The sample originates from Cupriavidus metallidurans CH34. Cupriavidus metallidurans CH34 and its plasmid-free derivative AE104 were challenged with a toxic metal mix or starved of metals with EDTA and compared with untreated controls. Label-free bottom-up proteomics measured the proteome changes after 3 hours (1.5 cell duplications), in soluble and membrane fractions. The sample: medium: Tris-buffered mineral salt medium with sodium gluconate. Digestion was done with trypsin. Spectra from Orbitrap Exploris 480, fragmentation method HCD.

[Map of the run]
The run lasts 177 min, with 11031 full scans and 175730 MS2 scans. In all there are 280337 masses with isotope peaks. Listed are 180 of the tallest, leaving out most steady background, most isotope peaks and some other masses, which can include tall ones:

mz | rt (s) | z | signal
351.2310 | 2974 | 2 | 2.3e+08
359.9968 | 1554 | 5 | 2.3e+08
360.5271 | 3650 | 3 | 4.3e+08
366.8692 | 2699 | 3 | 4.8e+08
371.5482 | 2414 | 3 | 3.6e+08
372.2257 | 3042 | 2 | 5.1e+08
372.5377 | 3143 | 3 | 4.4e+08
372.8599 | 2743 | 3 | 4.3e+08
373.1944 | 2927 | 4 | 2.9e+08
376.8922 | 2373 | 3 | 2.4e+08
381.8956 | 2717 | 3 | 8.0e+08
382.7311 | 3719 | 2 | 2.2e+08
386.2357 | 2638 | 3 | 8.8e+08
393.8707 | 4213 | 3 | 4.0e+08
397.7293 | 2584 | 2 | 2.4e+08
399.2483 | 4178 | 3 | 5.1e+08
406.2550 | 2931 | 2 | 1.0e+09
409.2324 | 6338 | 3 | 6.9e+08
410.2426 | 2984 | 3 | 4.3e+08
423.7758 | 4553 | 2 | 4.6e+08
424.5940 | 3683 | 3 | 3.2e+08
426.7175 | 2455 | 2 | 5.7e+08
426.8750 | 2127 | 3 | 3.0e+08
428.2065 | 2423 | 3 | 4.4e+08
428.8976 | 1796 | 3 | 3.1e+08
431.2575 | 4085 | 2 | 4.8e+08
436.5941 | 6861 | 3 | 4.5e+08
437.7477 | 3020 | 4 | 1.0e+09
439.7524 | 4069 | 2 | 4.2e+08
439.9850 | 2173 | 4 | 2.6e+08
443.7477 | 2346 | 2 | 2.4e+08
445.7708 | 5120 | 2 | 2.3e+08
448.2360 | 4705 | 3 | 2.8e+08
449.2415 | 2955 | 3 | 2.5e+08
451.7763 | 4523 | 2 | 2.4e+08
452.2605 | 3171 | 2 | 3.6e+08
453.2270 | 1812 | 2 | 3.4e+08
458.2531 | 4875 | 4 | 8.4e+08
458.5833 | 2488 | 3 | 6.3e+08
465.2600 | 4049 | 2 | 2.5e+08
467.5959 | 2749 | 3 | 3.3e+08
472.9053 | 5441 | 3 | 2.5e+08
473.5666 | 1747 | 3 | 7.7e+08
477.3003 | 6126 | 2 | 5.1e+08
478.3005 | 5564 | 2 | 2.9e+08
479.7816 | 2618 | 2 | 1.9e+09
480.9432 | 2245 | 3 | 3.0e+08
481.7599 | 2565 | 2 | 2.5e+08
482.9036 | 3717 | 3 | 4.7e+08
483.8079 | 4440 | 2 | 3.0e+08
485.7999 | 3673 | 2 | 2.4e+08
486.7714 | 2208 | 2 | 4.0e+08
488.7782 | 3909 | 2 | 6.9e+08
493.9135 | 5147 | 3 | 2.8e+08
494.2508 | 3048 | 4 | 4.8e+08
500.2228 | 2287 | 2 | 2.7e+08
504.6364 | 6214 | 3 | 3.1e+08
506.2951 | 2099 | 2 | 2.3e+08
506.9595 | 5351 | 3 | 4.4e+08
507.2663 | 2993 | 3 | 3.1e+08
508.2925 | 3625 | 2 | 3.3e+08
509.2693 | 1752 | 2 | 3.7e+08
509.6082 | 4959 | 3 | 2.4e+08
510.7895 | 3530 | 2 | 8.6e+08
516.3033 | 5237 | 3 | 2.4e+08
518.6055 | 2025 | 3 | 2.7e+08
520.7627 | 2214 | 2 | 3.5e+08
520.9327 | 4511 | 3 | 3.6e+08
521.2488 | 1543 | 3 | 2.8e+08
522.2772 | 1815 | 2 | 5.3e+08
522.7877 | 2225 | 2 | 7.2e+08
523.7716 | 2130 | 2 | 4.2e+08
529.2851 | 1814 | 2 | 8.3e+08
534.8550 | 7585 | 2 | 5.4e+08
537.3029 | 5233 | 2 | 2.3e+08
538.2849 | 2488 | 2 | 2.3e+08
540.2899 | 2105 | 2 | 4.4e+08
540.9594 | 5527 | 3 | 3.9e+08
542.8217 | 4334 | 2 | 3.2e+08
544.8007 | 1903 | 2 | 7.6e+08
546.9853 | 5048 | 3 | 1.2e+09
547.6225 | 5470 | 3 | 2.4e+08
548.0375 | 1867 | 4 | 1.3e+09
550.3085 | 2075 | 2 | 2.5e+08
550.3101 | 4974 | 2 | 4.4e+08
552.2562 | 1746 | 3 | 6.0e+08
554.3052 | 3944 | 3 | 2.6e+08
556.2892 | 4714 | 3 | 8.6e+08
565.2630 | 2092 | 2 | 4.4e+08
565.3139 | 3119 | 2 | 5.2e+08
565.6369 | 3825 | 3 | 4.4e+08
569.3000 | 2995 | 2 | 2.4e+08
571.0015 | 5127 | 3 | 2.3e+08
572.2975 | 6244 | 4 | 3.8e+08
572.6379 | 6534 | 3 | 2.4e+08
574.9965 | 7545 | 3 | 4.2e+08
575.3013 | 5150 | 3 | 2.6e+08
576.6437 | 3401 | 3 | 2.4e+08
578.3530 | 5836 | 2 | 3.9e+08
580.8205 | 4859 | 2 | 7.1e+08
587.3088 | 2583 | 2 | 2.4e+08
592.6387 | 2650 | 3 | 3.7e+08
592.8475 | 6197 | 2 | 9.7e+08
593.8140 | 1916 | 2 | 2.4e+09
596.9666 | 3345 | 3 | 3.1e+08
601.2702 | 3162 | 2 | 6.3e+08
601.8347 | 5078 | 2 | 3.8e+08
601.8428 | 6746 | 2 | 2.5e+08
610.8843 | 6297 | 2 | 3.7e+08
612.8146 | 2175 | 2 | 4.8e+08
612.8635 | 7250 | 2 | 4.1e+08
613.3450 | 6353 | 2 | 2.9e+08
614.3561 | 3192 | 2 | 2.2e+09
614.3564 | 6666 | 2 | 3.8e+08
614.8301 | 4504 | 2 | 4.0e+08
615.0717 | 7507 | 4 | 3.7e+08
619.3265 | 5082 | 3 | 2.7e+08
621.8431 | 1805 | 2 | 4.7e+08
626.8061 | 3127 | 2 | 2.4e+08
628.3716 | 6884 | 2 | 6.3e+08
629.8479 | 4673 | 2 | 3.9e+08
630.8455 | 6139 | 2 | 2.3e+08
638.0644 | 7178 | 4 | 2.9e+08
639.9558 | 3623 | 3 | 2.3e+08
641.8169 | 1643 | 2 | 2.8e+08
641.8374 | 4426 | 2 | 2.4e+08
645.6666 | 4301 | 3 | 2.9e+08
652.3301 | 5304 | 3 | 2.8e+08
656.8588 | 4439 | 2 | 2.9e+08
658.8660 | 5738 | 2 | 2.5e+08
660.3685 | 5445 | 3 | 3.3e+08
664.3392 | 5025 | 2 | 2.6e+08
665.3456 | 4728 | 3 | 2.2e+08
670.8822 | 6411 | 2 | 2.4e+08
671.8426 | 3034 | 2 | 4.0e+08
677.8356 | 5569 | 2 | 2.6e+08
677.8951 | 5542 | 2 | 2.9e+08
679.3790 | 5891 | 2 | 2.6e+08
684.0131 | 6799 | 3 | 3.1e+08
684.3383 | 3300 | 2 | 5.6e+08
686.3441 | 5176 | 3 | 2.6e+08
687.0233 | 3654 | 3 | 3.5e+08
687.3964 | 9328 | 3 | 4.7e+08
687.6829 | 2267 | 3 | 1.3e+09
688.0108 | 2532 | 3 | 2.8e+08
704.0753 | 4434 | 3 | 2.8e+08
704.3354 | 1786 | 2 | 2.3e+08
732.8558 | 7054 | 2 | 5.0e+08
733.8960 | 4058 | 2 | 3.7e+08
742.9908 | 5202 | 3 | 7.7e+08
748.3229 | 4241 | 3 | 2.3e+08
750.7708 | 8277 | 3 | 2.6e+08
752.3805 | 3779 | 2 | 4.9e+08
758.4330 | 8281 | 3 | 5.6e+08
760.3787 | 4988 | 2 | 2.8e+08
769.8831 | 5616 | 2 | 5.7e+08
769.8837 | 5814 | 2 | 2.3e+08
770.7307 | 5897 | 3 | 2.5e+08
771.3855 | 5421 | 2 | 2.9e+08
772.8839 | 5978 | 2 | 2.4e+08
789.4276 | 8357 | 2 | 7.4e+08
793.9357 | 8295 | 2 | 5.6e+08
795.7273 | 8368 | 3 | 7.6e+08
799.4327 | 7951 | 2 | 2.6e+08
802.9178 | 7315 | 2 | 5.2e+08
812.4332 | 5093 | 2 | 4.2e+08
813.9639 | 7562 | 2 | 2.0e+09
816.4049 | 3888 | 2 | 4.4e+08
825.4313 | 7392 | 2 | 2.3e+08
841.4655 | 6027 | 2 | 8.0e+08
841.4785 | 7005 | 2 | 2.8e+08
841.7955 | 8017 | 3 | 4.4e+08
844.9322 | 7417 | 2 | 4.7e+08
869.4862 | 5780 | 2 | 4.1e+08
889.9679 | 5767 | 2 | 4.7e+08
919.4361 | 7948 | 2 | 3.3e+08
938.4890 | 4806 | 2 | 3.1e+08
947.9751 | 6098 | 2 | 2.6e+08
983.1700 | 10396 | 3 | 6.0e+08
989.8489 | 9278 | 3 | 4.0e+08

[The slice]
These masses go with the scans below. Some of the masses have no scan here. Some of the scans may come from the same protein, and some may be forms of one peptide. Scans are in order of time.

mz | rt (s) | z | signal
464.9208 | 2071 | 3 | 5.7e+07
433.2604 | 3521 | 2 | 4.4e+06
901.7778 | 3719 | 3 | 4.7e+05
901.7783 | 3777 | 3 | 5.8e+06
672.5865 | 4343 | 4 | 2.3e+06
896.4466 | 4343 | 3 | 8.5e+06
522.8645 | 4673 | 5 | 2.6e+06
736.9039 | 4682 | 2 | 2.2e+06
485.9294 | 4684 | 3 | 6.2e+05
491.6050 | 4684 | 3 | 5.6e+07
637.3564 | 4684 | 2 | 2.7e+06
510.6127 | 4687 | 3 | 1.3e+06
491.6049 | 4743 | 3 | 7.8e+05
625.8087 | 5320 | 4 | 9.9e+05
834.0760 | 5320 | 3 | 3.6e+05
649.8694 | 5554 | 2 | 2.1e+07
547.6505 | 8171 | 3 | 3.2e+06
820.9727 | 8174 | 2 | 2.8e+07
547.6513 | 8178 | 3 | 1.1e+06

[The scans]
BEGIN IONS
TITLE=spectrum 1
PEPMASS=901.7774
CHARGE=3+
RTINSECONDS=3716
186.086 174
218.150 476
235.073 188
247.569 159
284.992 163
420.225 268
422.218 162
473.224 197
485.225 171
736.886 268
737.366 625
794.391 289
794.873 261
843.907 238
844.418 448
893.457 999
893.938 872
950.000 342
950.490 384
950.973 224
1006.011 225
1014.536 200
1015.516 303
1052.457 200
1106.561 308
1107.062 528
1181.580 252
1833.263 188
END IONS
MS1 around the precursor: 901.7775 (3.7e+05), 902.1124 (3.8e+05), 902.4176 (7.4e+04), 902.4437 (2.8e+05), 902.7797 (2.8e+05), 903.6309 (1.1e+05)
Fragment ions: y(2) at 218.150, y(4) at 420.225, y(17)^2 at 794.391, y(18)^2 at 843.907, y(19)^2 at 893.457, y(20)^2 at 950.000, y(23)^2 at 1106.561, internal-GAG at 186.086, y(23)^2 isotope at 1107.062
ID: VGTSM[+15.9949]GQQIVVDNRPGAGGAIGSDMAAK [probable, 90%]
Source protein: Extra-cytoplasmic Solute Receptor protein (bug, Q1LQ67)

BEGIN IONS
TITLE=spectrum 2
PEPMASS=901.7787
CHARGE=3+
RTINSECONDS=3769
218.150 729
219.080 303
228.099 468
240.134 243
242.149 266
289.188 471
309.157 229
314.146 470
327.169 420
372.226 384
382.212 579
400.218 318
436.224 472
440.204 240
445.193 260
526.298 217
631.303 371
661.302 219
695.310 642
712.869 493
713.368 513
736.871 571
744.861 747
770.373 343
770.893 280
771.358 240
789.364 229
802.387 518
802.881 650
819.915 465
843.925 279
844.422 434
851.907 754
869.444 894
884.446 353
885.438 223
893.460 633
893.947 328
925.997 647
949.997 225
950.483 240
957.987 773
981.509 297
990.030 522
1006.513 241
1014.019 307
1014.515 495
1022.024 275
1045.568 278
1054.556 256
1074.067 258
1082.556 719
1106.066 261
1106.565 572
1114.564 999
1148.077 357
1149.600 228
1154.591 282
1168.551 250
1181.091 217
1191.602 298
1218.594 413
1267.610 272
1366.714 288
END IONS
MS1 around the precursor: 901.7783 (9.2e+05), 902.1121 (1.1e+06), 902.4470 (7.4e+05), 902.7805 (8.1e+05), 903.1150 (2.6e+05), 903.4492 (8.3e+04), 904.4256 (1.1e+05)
Fragment ions: y(2) at 218.150, y(3) at 289.188, y(4) at 436.224, y(7) at 695.310, y(14) at 1218.594, y(16)^2 at 744.861, y(17)^2 at 802.387, y(18)^2 at 851.907, y(20)^2 at 957.987, y(21)^2 at 1022.024, y(23)^2 at 1114.564, b(7) at 661.302, b(8) at 789.364, b(18)^2 at 884.446, y(4)-64 at 372.226, y(7)-64 at 631.303, y(14)-64 at 1154.591, y(16)-64^2 at 712.869, y(18)-64^2 at 819.915, y(20)-64^2 at 925.997, y(21)-64^2 at 990.030, y(23)-17^2 at 1106.066, b(3)-18 at 240.134, b(4)-18 at 327.169, b(8)-18 at 771.358, b(11)-18 at 1082.556, internal-GAI at 242.149, internal-GQQ at 314.146, y(16)-64^2 isotope at 713.368, y(23)-17^2 isotope at 1106.565
ID: VGTSMGQQIVVDNRPGAGGAIGSDM[+15.9949]AAK [probable, 90%]
Source protein: Extra-cytoplasmic Solute Receptor protein (bug, Q1LQ67)

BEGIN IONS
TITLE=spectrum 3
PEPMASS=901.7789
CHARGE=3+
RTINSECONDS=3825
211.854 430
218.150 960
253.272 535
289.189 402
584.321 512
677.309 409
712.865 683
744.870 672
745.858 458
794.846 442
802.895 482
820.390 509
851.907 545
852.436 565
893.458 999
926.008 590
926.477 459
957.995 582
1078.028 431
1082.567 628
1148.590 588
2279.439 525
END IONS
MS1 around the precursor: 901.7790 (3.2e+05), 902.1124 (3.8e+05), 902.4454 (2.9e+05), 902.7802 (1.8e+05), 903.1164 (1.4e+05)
The same precursor as scan 2. Recurring here: scan 2's y(2), y(3), y(16)^2 and y(20)^2.
Fragment ions: y(2) at 218.150, y(3) at 289.189, y(16)^2 at 744.870, y(20)^2 at 957.995, y(16)-64^2 at 712.865, b(11)-18 at 1082.567
ID: VGTSMGQQIVVDNRPGAGGAIGSDM[+15.9949]AAK [uncertain, 55%]; or something unlisted [uncertain, 45%]
Source protein: Extra-cytoplasmic Solute Receptor protein (bug, Q1LQ67), if the peptide is right

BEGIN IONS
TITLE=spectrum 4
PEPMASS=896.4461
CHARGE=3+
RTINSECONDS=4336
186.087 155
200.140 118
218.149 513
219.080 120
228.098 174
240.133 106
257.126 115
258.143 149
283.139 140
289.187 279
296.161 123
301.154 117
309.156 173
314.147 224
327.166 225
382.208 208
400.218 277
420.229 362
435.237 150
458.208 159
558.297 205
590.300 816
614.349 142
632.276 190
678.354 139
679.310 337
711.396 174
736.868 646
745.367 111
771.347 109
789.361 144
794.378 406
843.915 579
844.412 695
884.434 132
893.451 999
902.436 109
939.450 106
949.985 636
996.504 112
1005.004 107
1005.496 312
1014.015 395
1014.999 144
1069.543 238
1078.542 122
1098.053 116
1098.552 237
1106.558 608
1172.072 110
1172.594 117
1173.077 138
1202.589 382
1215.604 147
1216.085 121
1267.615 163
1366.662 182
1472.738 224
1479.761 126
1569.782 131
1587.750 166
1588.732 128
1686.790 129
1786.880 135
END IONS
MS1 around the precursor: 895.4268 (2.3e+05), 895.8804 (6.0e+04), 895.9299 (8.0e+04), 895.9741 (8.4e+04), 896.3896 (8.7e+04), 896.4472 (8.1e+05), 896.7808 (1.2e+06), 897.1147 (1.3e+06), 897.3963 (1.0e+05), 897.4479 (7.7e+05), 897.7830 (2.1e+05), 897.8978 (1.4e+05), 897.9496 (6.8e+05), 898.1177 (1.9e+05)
Against scan 1, the neutral mass is about 15.99 Da lighter. Recurring here: that scan's y(2), y(4), y(17)^2, y(18)^2, y(19)^2, y(20)^2 and y(23)^2.
Fragment ions: y(2) at 218.149, y(3) at 289.187, y(4) at 420.229, y(7) at 679.310, y(14) at 1202.589, y(16) at 1472.738, y(16)^2 at 736.868, y(17) at 1587.750, y(17)^2 at 794.378, y(18) at 1686.790, y(18)^2 at 843.915, y(19)^2 at 893.451, y(20)^2 at 949.985, y(21)^2 at 1014.015, y(23)^2 at 1106.558, y(24)^2 at 1172.072, y(26)^3 at 844.412, b(3) at 258.143, b(8) at 789.361, b(9) at 902.436, b(12) at 1215.604, b(18)^2 at 884.434, b(21)^2 at 1005.004, y(2)-18 at 200.140, y(21)-17^2 at 1005.496, y(22)-17^2 at 1069.543, y(23)-17^2 at 1098.053, b(3)-18 at 240.133, b(4)-18 at 327.166, b(5)-18 at 458.208, b(8)-18 at 771.347, b(20)-18^2 at 939.450, b(21)-17^2 at 996.504, internal-GQ at 186.087, internal-SM at 219.080, internal-QQ at 257.126, internal-PGAG at 283.139, internal-GQQ at 314.147, y(23)-17^2 isotope at 1098.552
ID: VGTSMGQQIVVDNRPGAGGAIGSDMAAK [secure, 99%]
Source protein: Extra-cytoplasmic Solute Receptor protein (bug, Q1LQ67)

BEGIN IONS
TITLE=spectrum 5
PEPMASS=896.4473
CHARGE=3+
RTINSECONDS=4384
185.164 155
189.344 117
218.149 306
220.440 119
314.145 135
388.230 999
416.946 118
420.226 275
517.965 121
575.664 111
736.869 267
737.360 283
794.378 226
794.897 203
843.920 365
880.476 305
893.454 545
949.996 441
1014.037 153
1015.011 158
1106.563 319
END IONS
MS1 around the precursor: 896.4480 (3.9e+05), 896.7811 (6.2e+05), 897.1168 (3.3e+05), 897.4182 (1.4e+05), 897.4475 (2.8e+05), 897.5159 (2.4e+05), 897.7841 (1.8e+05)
Same precursor as scan 4. The peaks in common include that scan's y(4), y(16)^2, y(17)^2, y(18)^2, y(19)^2, y(20)^2, y(21)^2 and y(23)^2.
Fragment ions: y(2) at 218.149, y(4) at 420.226, y(16)^2 at 736.869, y(17)^2 at 794.378, y(18)^2 at 843.920, y(19)^2 at 893.454, y(20)^2 at 949.996, y(21)^2 at 1014.037, y(23)^2 at 1106.563, internal-GQQ at 314.145
ID: VGTSMGQQIVVDNRPGAGGAIGSDMAAK [probable, 90%]
Source protein: Extra-cytoplasmic Solute Receptor protein (bug, Q1LQ67)

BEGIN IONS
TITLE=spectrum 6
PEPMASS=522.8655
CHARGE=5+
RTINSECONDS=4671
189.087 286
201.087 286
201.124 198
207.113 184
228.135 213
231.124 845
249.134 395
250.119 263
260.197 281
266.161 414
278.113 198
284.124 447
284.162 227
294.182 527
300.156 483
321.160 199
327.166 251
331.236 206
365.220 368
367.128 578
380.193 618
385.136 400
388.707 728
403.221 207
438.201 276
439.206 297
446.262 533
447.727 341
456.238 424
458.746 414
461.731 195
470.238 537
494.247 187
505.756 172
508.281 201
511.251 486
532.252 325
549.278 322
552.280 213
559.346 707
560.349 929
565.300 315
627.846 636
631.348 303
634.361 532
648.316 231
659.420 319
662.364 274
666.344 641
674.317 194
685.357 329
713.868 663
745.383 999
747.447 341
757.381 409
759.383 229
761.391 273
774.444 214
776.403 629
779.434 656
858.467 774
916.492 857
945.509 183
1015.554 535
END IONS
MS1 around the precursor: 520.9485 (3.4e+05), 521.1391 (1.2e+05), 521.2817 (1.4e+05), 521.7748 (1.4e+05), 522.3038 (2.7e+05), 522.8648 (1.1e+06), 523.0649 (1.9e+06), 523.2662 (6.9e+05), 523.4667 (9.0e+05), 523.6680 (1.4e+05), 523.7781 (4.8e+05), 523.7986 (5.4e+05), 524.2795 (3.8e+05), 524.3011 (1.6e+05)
Fragment ions: y(2) at 294.182, y(3) at 365.220, y(5) at 565.300, y(6) at 666.344, y(7) at 779.434, y(8) at 916.492, y(8)^2 at 458.746, y(9) at 1015.554, y(9)^2 at 508.281, y(13)^2 at 685.357, y(14)^2 at 713.868, y(15)^2 at 757.381, b(2) at 266.161, b(5) at 549.278, b(6) at 662.364, b(7) at 776.403, b(7)^2 at 388.707, b(8)^2 at 470.238, b(9)^2 at 505.756, y(12)-18^2 at 627.846, b(2)-17 at 249.134, b(5)-17 at 532.252, b(7)-17 at 759.383, b(7)-17^2 at 380.193, b(8)-17^2 at 461.731, internal-AE at 201.087, internal-TV at 201.124, internal-LN at 228.135, internal-NY-28 at 250.119, internal-NY at 278.113, internal-PGE at 284.124, internal-GEL at 300.156, internal-PGELN at 511.251, internal-PGELNY at 674.317
ID: KHPGELNYASSGN[-17.0265]GTVVHLTAEAFK [favoured, 70%]; or something unlisted [outside chance, 30%]
Source protein: Extra-cytoplasmic Solute Receptor protein (bug, Q1LQ67), if the peptide is right

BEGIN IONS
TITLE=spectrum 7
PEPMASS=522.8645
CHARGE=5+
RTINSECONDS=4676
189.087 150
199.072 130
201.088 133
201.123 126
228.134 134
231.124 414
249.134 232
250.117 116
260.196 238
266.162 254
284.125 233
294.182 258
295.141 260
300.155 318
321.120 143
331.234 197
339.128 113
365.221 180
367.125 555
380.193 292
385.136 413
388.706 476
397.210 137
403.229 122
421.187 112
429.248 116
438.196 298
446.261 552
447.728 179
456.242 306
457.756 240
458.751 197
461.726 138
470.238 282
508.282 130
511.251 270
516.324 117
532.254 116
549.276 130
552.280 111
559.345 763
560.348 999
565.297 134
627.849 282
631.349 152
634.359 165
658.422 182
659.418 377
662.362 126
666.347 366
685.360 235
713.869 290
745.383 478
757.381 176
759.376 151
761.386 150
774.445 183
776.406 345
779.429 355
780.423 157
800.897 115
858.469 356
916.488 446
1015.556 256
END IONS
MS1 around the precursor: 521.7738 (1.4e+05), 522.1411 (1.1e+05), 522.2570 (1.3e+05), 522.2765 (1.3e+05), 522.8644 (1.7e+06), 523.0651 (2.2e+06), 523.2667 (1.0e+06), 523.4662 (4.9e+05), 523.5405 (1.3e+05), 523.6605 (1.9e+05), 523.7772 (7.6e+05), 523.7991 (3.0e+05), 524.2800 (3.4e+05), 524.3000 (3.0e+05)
Fragment ions: y(2) at 294.182, y(3) at 365.221, y(5) at 565.297, y(6) at 666.347, y(7) at 779.429, y(8) at 916.488, y(8)^2 at 458.751, y(9) at 1015.556, y(9)^2 at 508.282, y(13)^2 at 685.360, y(14)^2 at 713.869, y(15)^2 at 757.381, y(16)^2 at 800.897, b(2) at 266.162, b(5) at 549.276, b(6) at 662.362, b(7) at 776.406, b(7)^2 at 388.706, b(8)^2 at 470.238, y(12)-18^2 at 627.849, b(2)-17 at 249.134, b(5)-17 at 532.254, b(7)-17 at 759.376, b(7)-17^2 at 380.193, b(8)-17^2 at 461.726, internal-PGE at 284.125, internal-GEL at 300.155, internal-PGEL at 397.210, internal-PGELN at 511.251
ID: KHPGELNYASSGN[-17.0265]GTVVHLTAEAFK [favoured, 70%]; or something unlisted [outside chance, 30%]
Source protein: Extra-cytoplasmic Solute Receptor protein (bug, Q1LQ67), if the peptide is right

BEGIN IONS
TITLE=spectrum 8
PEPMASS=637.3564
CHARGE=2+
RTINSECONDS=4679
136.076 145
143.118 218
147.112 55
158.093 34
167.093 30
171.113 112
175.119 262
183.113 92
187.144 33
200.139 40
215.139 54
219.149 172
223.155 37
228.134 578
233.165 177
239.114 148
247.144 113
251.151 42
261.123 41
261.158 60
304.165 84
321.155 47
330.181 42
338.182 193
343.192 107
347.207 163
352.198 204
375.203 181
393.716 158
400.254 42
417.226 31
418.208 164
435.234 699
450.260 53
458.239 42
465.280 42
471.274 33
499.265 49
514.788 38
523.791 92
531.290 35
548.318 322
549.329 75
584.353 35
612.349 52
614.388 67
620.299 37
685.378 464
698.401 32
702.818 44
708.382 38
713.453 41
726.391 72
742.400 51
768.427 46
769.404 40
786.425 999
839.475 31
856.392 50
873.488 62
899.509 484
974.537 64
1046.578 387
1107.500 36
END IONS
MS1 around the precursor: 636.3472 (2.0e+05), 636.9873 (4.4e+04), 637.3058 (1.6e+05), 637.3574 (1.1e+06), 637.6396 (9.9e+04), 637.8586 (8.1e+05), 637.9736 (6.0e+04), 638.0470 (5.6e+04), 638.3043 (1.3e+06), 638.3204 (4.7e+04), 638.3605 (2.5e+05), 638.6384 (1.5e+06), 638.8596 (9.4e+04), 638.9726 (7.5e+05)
Fragment ions: y(1) at 175.119, y(2) at 338.182, y(3) at 435.234, y(4) at 548.318, y(5) at 685.378, y(5)^2 at 343.192, y(6) at 786.425, y(6)^2 at 393.716, y(7) at 899.509, y(7)^2 at 450.260, y(8) at 1046.578, y(8)^2 at 523.791, b(3) at 228.134, b(4) at 375.203, b(7) at 726.391, b(8) at 839.475, y(1)-17 at 158.093, y(2)-17 at 321.155, y(3)-18 at 417.226, y(3)-17 at 418.208, y(4)-17 at 531.290, y(6)-17 at 769.404, y(8)-18^2 at 514.788, b(7)-18 at 708.382, a(3) at 200.139, a(4) at 347.207, a(7) at 698.401, internal-IT-28 at 187.144, internal-IT at 215.139, internal-VF-28 at 219.149, internal-HI-28 at 223.155, internal-FI-28 at 233.165, internal-TH at 239.114, internal-VF at 247.144, internal-HI at 251.151, internal-PY at 261.123, internal-FI at 261.158, internal-GVF at 304.165, internal-ITH at 352.198, internal-ITHI at 465.280, internal-FITH at 499.265, Y immonium at 136.076
ID: AGVFITHIPYR [secure, 99%]
Source protein: Extra-cytoplasmic Solute Receptor protein (bug, Q1LQ67)

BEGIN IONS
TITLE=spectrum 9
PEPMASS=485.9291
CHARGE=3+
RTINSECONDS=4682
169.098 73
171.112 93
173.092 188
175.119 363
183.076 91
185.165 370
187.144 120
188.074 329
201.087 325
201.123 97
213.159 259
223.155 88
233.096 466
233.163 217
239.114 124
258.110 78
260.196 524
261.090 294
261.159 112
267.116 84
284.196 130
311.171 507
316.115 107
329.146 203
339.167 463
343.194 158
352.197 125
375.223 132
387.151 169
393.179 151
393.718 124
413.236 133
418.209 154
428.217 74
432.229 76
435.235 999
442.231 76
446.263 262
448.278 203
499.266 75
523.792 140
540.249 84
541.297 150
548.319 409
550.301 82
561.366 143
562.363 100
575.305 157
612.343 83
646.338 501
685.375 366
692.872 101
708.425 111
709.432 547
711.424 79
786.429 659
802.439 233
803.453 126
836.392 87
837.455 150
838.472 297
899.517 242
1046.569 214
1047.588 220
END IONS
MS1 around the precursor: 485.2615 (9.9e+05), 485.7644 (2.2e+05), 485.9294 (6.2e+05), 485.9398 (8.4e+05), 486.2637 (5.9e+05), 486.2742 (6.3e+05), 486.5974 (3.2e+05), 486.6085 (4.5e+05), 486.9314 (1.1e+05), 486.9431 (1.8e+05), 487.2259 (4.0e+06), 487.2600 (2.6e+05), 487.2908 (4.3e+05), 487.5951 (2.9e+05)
Relative to scan 8, the neutral mass is about 182.07 Da heavier. The peaks in common include scan 8's y(4), y(5), y(5)^2, y(6), y(6)^2, y(7), y(8) and y(8)^2.
Fragment ions: y(1) at 175.119, y(3) at 435.235, y(4) at 548.319, y(5) at 685.375, y(5)^2 at 343.194, y(6) at 786.429, y(6)^2 at 393.718, y(7) at 899.517, y(8) at 1046.569, y(8)^2 at 523.792, y(12)^2 at 692.872, b(2) at 183.076, y(3)-17 at 418.209, b(5)-17 at 393.179, b(6)-17 at 540.249, internal-Q[-17.0265]AGV at 339.167, internal-ITH at 352.197, internal-FITH at 499.266
ID: AQ[-17.0265]AGVFITHIPYR [favoured, 70%]; or something unlisted [outside chance, 30%]
Source protein: Extra-cytoplasmic Solute Receptor protein (bug, Q1LQ67), if the peptide is right

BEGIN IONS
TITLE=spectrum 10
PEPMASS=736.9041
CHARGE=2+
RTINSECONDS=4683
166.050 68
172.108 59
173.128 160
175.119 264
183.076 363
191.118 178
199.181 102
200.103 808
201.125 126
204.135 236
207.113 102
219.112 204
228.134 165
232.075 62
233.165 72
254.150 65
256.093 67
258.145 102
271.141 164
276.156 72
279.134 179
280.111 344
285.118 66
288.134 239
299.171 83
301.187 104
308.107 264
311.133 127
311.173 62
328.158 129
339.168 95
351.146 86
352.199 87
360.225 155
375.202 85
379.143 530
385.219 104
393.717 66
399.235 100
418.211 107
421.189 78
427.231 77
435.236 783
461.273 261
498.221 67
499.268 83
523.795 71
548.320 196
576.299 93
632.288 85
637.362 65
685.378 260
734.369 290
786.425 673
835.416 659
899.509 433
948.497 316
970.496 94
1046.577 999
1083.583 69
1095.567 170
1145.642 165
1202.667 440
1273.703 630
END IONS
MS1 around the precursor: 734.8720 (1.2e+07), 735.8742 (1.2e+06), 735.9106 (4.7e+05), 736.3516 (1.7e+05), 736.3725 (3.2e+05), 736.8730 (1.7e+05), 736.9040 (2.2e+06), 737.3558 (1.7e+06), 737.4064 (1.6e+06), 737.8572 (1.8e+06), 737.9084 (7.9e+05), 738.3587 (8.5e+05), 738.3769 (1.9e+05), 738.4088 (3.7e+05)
Relative to scan 8, this peptide measures about 199.10 Da heavier. Shared peaks include scan 8's y(3), y(4), y(5), y(6), y(6)^2, y(7), y(8) and y(8)^2. Shifted by that mass: scan 8's b(3) to 427.231 (b(5) here).
Fragment ions: y(1) at 175.119, y(3) at 435.236, y(4) at 548.320, y(5) at 685.378, y(6) at 786.425, y(6)^2 at 393.717, y(7) at 899.509, y(8) at 1046.577, y(8)^2 at 523.795, y(9) at 1145.642, y(10) at 1202.667, y(11) at 1273.703, y(11)^2 at 637.362, b(2) at 200.103, b(3) at 271.141, b(4) at 328.158, b(5) at 427.231, y(3)-17 at 418.211, b(2)-17 at 183.076, b(4)-17 at 311.133, a(2) at 172.108, a(5) at 399.235, internal-AGV at 228.134, internal-ITH at 352.199, internal-AGVF at 375.202, internal-FITH at 499.268
ID: AQAGVFITHIPYR [secure, 99%]
Source protein: Extra-cytoplasmic Solute Receptor protein (bug, Q1LQ67)
Another precursor seems to contribute: FAC[+57.0215]FITGTDTGVGK, 2+, precursor 737.35. Ions: y(2) at 204.135, b(2) at 219.112, y(4) at 360.225, b(3) at 379.143, y(5) at 461.273, y(6) at 576.299, y(8) at 734.369, y(9) at 835.416, y(10) at 948.497, y(11) at 1095.567

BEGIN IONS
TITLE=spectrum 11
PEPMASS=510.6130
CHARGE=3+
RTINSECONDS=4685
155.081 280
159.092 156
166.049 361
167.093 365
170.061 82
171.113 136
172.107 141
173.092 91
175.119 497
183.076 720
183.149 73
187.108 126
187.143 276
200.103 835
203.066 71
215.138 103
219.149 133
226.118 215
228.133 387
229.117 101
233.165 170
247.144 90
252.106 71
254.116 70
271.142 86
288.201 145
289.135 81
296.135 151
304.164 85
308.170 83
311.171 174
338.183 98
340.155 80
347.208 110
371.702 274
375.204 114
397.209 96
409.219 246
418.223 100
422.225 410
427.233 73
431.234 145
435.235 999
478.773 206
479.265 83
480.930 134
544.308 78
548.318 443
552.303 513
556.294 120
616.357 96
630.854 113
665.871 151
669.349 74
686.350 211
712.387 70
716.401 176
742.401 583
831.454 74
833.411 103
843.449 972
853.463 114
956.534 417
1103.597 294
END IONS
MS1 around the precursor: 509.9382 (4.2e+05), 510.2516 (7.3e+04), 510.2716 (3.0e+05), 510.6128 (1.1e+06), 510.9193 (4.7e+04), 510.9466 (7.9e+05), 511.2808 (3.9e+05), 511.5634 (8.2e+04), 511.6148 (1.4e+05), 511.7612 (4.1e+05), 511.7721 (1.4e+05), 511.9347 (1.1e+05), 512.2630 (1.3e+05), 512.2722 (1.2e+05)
Compared with scan 10, this peptide measures about 57.02 Da heavier. Shared peaks include that scan's b(2), b(3), b(5), y(1), y(3) and y(4). Moved by the same mass, divided by the ion's charge: that scan's y(5) to 742.401, y(6) to 843.449, y(6)^2 to 422.225, y(7) to 956.534, y(8) to 1103.597.
Fragment ions: y(1) at 175.119, y(2) at 338.183, y(3) at 435.235, y(4) at 548.318, y(5) at 742.401, y(5)^2 at 371.702, y(6) at 843.449, y(6)^2 at 422.225, y(7) at 956.534, y(7)^2 at 478.773, y(8) at 1103.597, y(8)^2 at 552.303, y(11)^2 at 665.871, b(2) at 200.103, b(3) at 271.142, b(5) at 427.233, b(2)-17 at 183.076, b(3)-17 at 254.116, b(5)-18 at 409.219, b(6)-18 at 556.294, b(12)-18^2 at 669.349, a(2) at 172.107, internal-IT-28 at 187.143, internal-IT at 215.138, internal-VF-28 at 219.149, internal-AGV at 228.133, internal-VF at 247.144, internal-TH[+57.0215] at 296.135, internal-GVF at 304.164, internal-H[+57.0215]I at 308.170, internal-AGVF at 375.204
ID: AQAGVFITH[+57.0215]IPYR [probable, 90%]
Source protein: Extra-cytoplasmic Solute Receptor protein (bug, Q1LQ67)

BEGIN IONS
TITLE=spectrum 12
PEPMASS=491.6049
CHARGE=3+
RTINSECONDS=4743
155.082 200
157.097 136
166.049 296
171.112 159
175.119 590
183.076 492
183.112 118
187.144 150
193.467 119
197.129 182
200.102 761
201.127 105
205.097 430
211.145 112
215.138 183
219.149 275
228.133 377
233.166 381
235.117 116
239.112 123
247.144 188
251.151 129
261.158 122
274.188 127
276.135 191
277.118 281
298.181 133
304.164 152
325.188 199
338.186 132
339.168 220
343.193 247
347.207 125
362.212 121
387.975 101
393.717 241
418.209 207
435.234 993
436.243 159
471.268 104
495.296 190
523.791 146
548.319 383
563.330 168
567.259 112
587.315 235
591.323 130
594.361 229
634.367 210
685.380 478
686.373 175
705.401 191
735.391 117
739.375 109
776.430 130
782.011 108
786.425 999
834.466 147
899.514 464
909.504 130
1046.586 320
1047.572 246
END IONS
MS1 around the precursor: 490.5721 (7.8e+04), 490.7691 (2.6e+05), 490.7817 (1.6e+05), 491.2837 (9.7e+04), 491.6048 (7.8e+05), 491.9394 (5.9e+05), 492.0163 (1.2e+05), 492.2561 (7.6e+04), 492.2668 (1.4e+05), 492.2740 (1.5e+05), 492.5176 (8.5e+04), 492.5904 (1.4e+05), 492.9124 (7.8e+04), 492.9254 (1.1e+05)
The same neutral mass as scan 10, at another charge. The peaks in common include that scan's y(3), y(4), y(5), y(6), y(6)^2, y(7), y(8) and y(8)^2.
Fragment ions: y(1) at 175.119, y(2) at 338.186, y(3) at 435.234, y(4) at 548.319, y(5) at 685.380, y(5)^2 at 343.193, y(6) at 786.425, y(6)^2 at 393.717, y(7) at 899.514, y(8) at 1046.586, y(8)^2 at 523.791, b(2) at 200.102, y(3)-17 at 418.209, b(2)-17 at 183.076, internal-GV at 157.097, internal-IT-28 at 187.144, internal-IT-18 at 197.129, internal-IP at 211.145, internal-IT at 215.138, internal-VF-28 at 219.149, internal-AGV at 228.133, internal-FI-28 at 233.166, internal-VF at 247.144, internal-HI at 251.151, internal-FI at 261.158, internal-GVF at 304.164
ID: AQAGVFITHIPYR [secure, 99%]
Source protein: Extra-cytoplasmic Solute Receptor protein (bug, Q1LQ67)
Another precursor seems to contribute: FGAAAFAGLR, 2+, precursor 490.77. Ions: b(2) at 205.097, b(3) at 276.135, y(5) at 563.330, y(6) at 634.367, y(7) at 705.401

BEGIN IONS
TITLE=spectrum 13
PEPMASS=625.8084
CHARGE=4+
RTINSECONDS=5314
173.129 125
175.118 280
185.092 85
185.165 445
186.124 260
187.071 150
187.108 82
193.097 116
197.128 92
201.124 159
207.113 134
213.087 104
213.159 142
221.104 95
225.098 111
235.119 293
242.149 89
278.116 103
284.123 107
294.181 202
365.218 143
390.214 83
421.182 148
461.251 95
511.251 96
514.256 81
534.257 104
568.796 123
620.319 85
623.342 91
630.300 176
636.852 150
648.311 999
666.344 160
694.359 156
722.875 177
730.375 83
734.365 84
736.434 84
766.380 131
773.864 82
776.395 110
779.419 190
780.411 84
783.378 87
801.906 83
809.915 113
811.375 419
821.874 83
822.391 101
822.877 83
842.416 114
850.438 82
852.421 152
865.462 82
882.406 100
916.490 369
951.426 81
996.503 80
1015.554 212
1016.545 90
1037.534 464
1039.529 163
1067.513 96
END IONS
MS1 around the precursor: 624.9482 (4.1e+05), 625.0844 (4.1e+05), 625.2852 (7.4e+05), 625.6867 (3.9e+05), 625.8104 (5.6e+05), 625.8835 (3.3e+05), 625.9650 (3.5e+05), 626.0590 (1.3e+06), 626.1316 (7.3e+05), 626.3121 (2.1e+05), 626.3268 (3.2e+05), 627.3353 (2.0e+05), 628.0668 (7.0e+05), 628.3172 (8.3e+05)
Fragment ions: y(2) at 294.181, y(3) at 365.218, y(6) at 666.344, y(7) at 779.419, y(7)^2 at 390.214, y(8) at 916.490, y(9) at 1015.554, y(12)^2 at 636.852, y(13)^2 at 694.359, y(14)^2 at 722.875, y(15)^2 at 766.380, y(16)^2 at 809.915, b(2) at 235.119, b(4) at 421.182, b(5) at 534.257, b(6) at 648.311, b(7) at 811.375, b(8) at 882.406, b(6)-18 at 630.300, b(9)-18 at 951.426, a(6) at 620.319, a(7) at 783.378, internal-TV-28 at 173.129, internal-GE at 187.071, internal-TV at 201.124, internal-PGE at 284.123, internal-PGELN at 511.251
ID: HPGELNYASSGN[+0.9840]GTVVHLTAEAFK [secure, 98%]
Source protein: Extra-cytoplasmic Solute Receptor protein (bug, Q1LQ67)

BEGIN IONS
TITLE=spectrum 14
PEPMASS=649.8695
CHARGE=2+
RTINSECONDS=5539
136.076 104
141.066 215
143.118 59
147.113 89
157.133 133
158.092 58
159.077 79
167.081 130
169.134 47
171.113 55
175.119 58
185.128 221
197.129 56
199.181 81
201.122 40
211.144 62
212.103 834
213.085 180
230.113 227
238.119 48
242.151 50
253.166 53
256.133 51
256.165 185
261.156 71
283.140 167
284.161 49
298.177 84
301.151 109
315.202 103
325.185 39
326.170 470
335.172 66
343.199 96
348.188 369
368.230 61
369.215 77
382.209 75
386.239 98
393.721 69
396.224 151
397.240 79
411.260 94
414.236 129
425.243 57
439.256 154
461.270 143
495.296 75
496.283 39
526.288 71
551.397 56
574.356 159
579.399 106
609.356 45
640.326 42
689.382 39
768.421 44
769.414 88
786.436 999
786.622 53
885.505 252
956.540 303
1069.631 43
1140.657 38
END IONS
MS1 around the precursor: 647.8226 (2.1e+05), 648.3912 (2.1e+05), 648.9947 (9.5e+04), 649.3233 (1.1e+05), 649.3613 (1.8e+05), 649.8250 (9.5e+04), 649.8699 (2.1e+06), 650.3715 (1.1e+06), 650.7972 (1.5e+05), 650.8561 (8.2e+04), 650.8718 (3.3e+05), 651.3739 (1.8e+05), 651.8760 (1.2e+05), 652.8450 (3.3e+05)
Fragment ions: y(1) at 147.113, y(2) at 261.156, y(3) at 348.188, y(4) at 461.270, y(5) at 574.356, y(6) at 689.382, y(7) at 786.436, y(7)^2 at 393.721, y(8) at 885.505, y(9) at 956.540, y(10) at 1069.631, y(11) at 1140.657, b(2) at 159.077, b(3) at 230.113, b(4) at 343.199, b(5) at 414.236, y(7)-18 at 768.421, y(7)-17 at 769.414, b(2)-18 at 141.066, b(3)-18 at 212.103, b(4)-18 at 325.185, b(5)-18 at 396.224, b(6)-18 at 495.296, a(4) at 315.202, a(5) at 386.239, internal-AV-28 at 143.118, internal-AL-28 at 157.133, internal-VP-28 at 169.134, internal-AV at 171.113, internal-AL at 185.128, internal-VP at 197.129, internal-IS at 201.122, internal-PD at 213.085, internal-ALA at 256.165, internal-PDL at 326.170, internal-VPDL at 425.243, internal-PDLI at 439.256, internal-PDLIS at 526.288, internal-PDLISN at 640.326
ID: GTALAVPDLISNK [secure, 99%]
Source protein: Extra-cytoplasmic Solute Receptor protein (bug, Q1LQ67)

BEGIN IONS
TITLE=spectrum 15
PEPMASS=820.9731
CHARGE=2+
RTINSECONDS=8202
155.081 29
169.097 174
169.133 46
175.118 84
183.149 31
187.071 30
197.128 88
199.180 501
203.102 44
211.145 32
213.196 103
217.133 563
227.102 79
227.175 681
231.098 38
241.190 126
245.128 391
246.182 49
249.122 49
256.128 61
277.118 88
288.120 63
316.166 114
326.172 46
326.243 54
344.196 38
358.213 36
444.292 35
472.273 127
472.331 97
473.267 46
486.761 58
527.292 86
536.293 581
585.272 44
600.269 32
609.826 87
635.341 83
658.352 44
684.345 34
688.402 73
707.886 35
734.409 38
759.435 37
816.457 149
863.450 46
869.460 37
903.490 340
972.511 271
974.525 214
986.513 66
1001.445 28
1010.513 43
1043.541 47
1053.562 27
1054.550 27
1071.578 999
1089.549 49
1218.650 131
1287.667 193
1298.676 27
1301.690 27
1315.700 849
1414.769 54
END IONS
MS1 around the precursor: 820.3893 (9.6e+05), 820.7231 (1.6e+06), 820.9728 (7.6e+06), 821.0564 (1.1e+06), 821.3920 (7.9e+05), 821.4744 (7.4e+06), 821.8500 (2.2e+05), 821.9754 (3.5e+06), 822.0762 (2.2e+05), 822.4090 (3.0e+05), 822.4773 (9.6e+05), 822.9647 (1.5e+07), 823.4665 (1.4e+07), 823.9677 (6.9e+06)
Fragment ions: y(1) at 175.118, y(6) at 688.402, y(7) at 759.435, y(8) at 816.457, y(9) at 903.490, y(10) at 974.525, y(11) at 1071.578, y(11)^2 at 536.293, y(12) at 1218.650, y(12)^2 at 609.826, y(13) at 1315.700, y(13)^2 at 658.352, y(14) at 1414.769, y(14)^2 at 707.886, b(2) at 227.175, b(3) at 326.243, y(11)-18 at 1053.562, y(11)-17 at 1054.550, y(11)-18^2 at 527.292, y(13)-17 at 1298.676, a(2) at 199.180, internal-PA at 169.097, internal-VP-28 at 169.133, internal-VP at 197.128, internal-PF-28 at 217.133, internal-PF at 245.128, internal-PAS at 256.128, internal-FPA at 316.166, internal-VPF at 344.196
ID: LIVPFPASGATDLLAR [secure, 99%]
Source protein: Extra-cytoplasmic Solute Receptor protein (bug, Q1LQ67)
Another precursor seems to contribute: TEGVADDELAFEATFEVYPEVK, 3+, precursor 820.39. Ions: b(2) at 231.098, y(2) at 246.182, b(3) at 288.120, y(4) at 472.273, y(5) at 635.341, y(6) at 734.409, y(7) at 863.450, b(10) at 1001.445, y(8) at 1010.513

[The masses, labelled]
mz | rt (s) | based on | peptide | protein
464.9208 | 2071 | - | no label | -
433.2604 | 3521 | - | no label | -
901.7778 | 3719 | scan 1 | VGTSM[+15.9949]GQQIVVDNRPGAGGAIGSDMAAK | bug
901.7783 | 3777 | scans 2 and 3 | VGTSMGQQIVVDNRPGAGGAIGSDM[+15.9949]AAK | bug
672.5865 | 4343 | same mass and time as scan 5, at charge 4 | VGTSMGQQIVVDNRPGAGGAIGSDMAAK | bug
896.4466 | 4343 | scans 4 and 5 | VGTSMGQQIVVDNRPGAGGAIGSDMAAK | bug
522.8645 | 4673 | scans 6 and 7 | KHPGELNYASSGN[-17.0265]GTVVHLTAEAFK (uncertain) | bug, if the peptide is right
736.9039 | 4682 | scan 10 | AQAGVFITHIPYR | bug
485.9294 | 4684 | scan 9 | AQ[-17.0265]AGVFITHIPYR (uncertain) | bug, if the peptide is right
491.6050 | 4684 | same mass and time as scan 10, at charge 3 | AQAGVFITHIPYR | bug
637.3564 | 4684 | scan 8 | AGVFITHIPYR | bug
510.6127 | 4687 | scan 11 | AQAGVFITH[+57.0215]IPYR | bug
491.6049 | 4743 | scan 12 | AQAGVFITHIPYR | bug
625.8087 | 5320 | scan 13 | HPGELNYASSGN[+0.9840]GTVVHLTAEAFK | bug
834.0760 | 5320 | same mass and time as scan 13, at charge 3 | HPGELNYASSGN[+0.9840]GTVVHLTAEAFK | bug
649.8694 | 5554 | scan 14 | GTALAVPDLISNK | bug
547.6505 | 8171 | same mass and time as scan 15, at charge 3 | LIVPFPASGATDLLAR | bug
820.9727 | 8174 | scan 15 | LIVPFPASGATDLLAR | bug
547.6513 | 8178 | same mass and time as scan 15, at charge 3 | LIVPFPASGATDLLAR | bug

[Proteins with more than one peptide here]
- Scans 1, 2, 4, 5, 8, 10, 11, 12, 13, 14 and 15: 6 peptides of Extra-cytoplasmic Solute Receptor protein (bug, Q1LQ67). These scans cover residues 35-50, 56-83 and 151-200 of its 325 residues. Scans 3, 6, 7 and 9 may belong here too.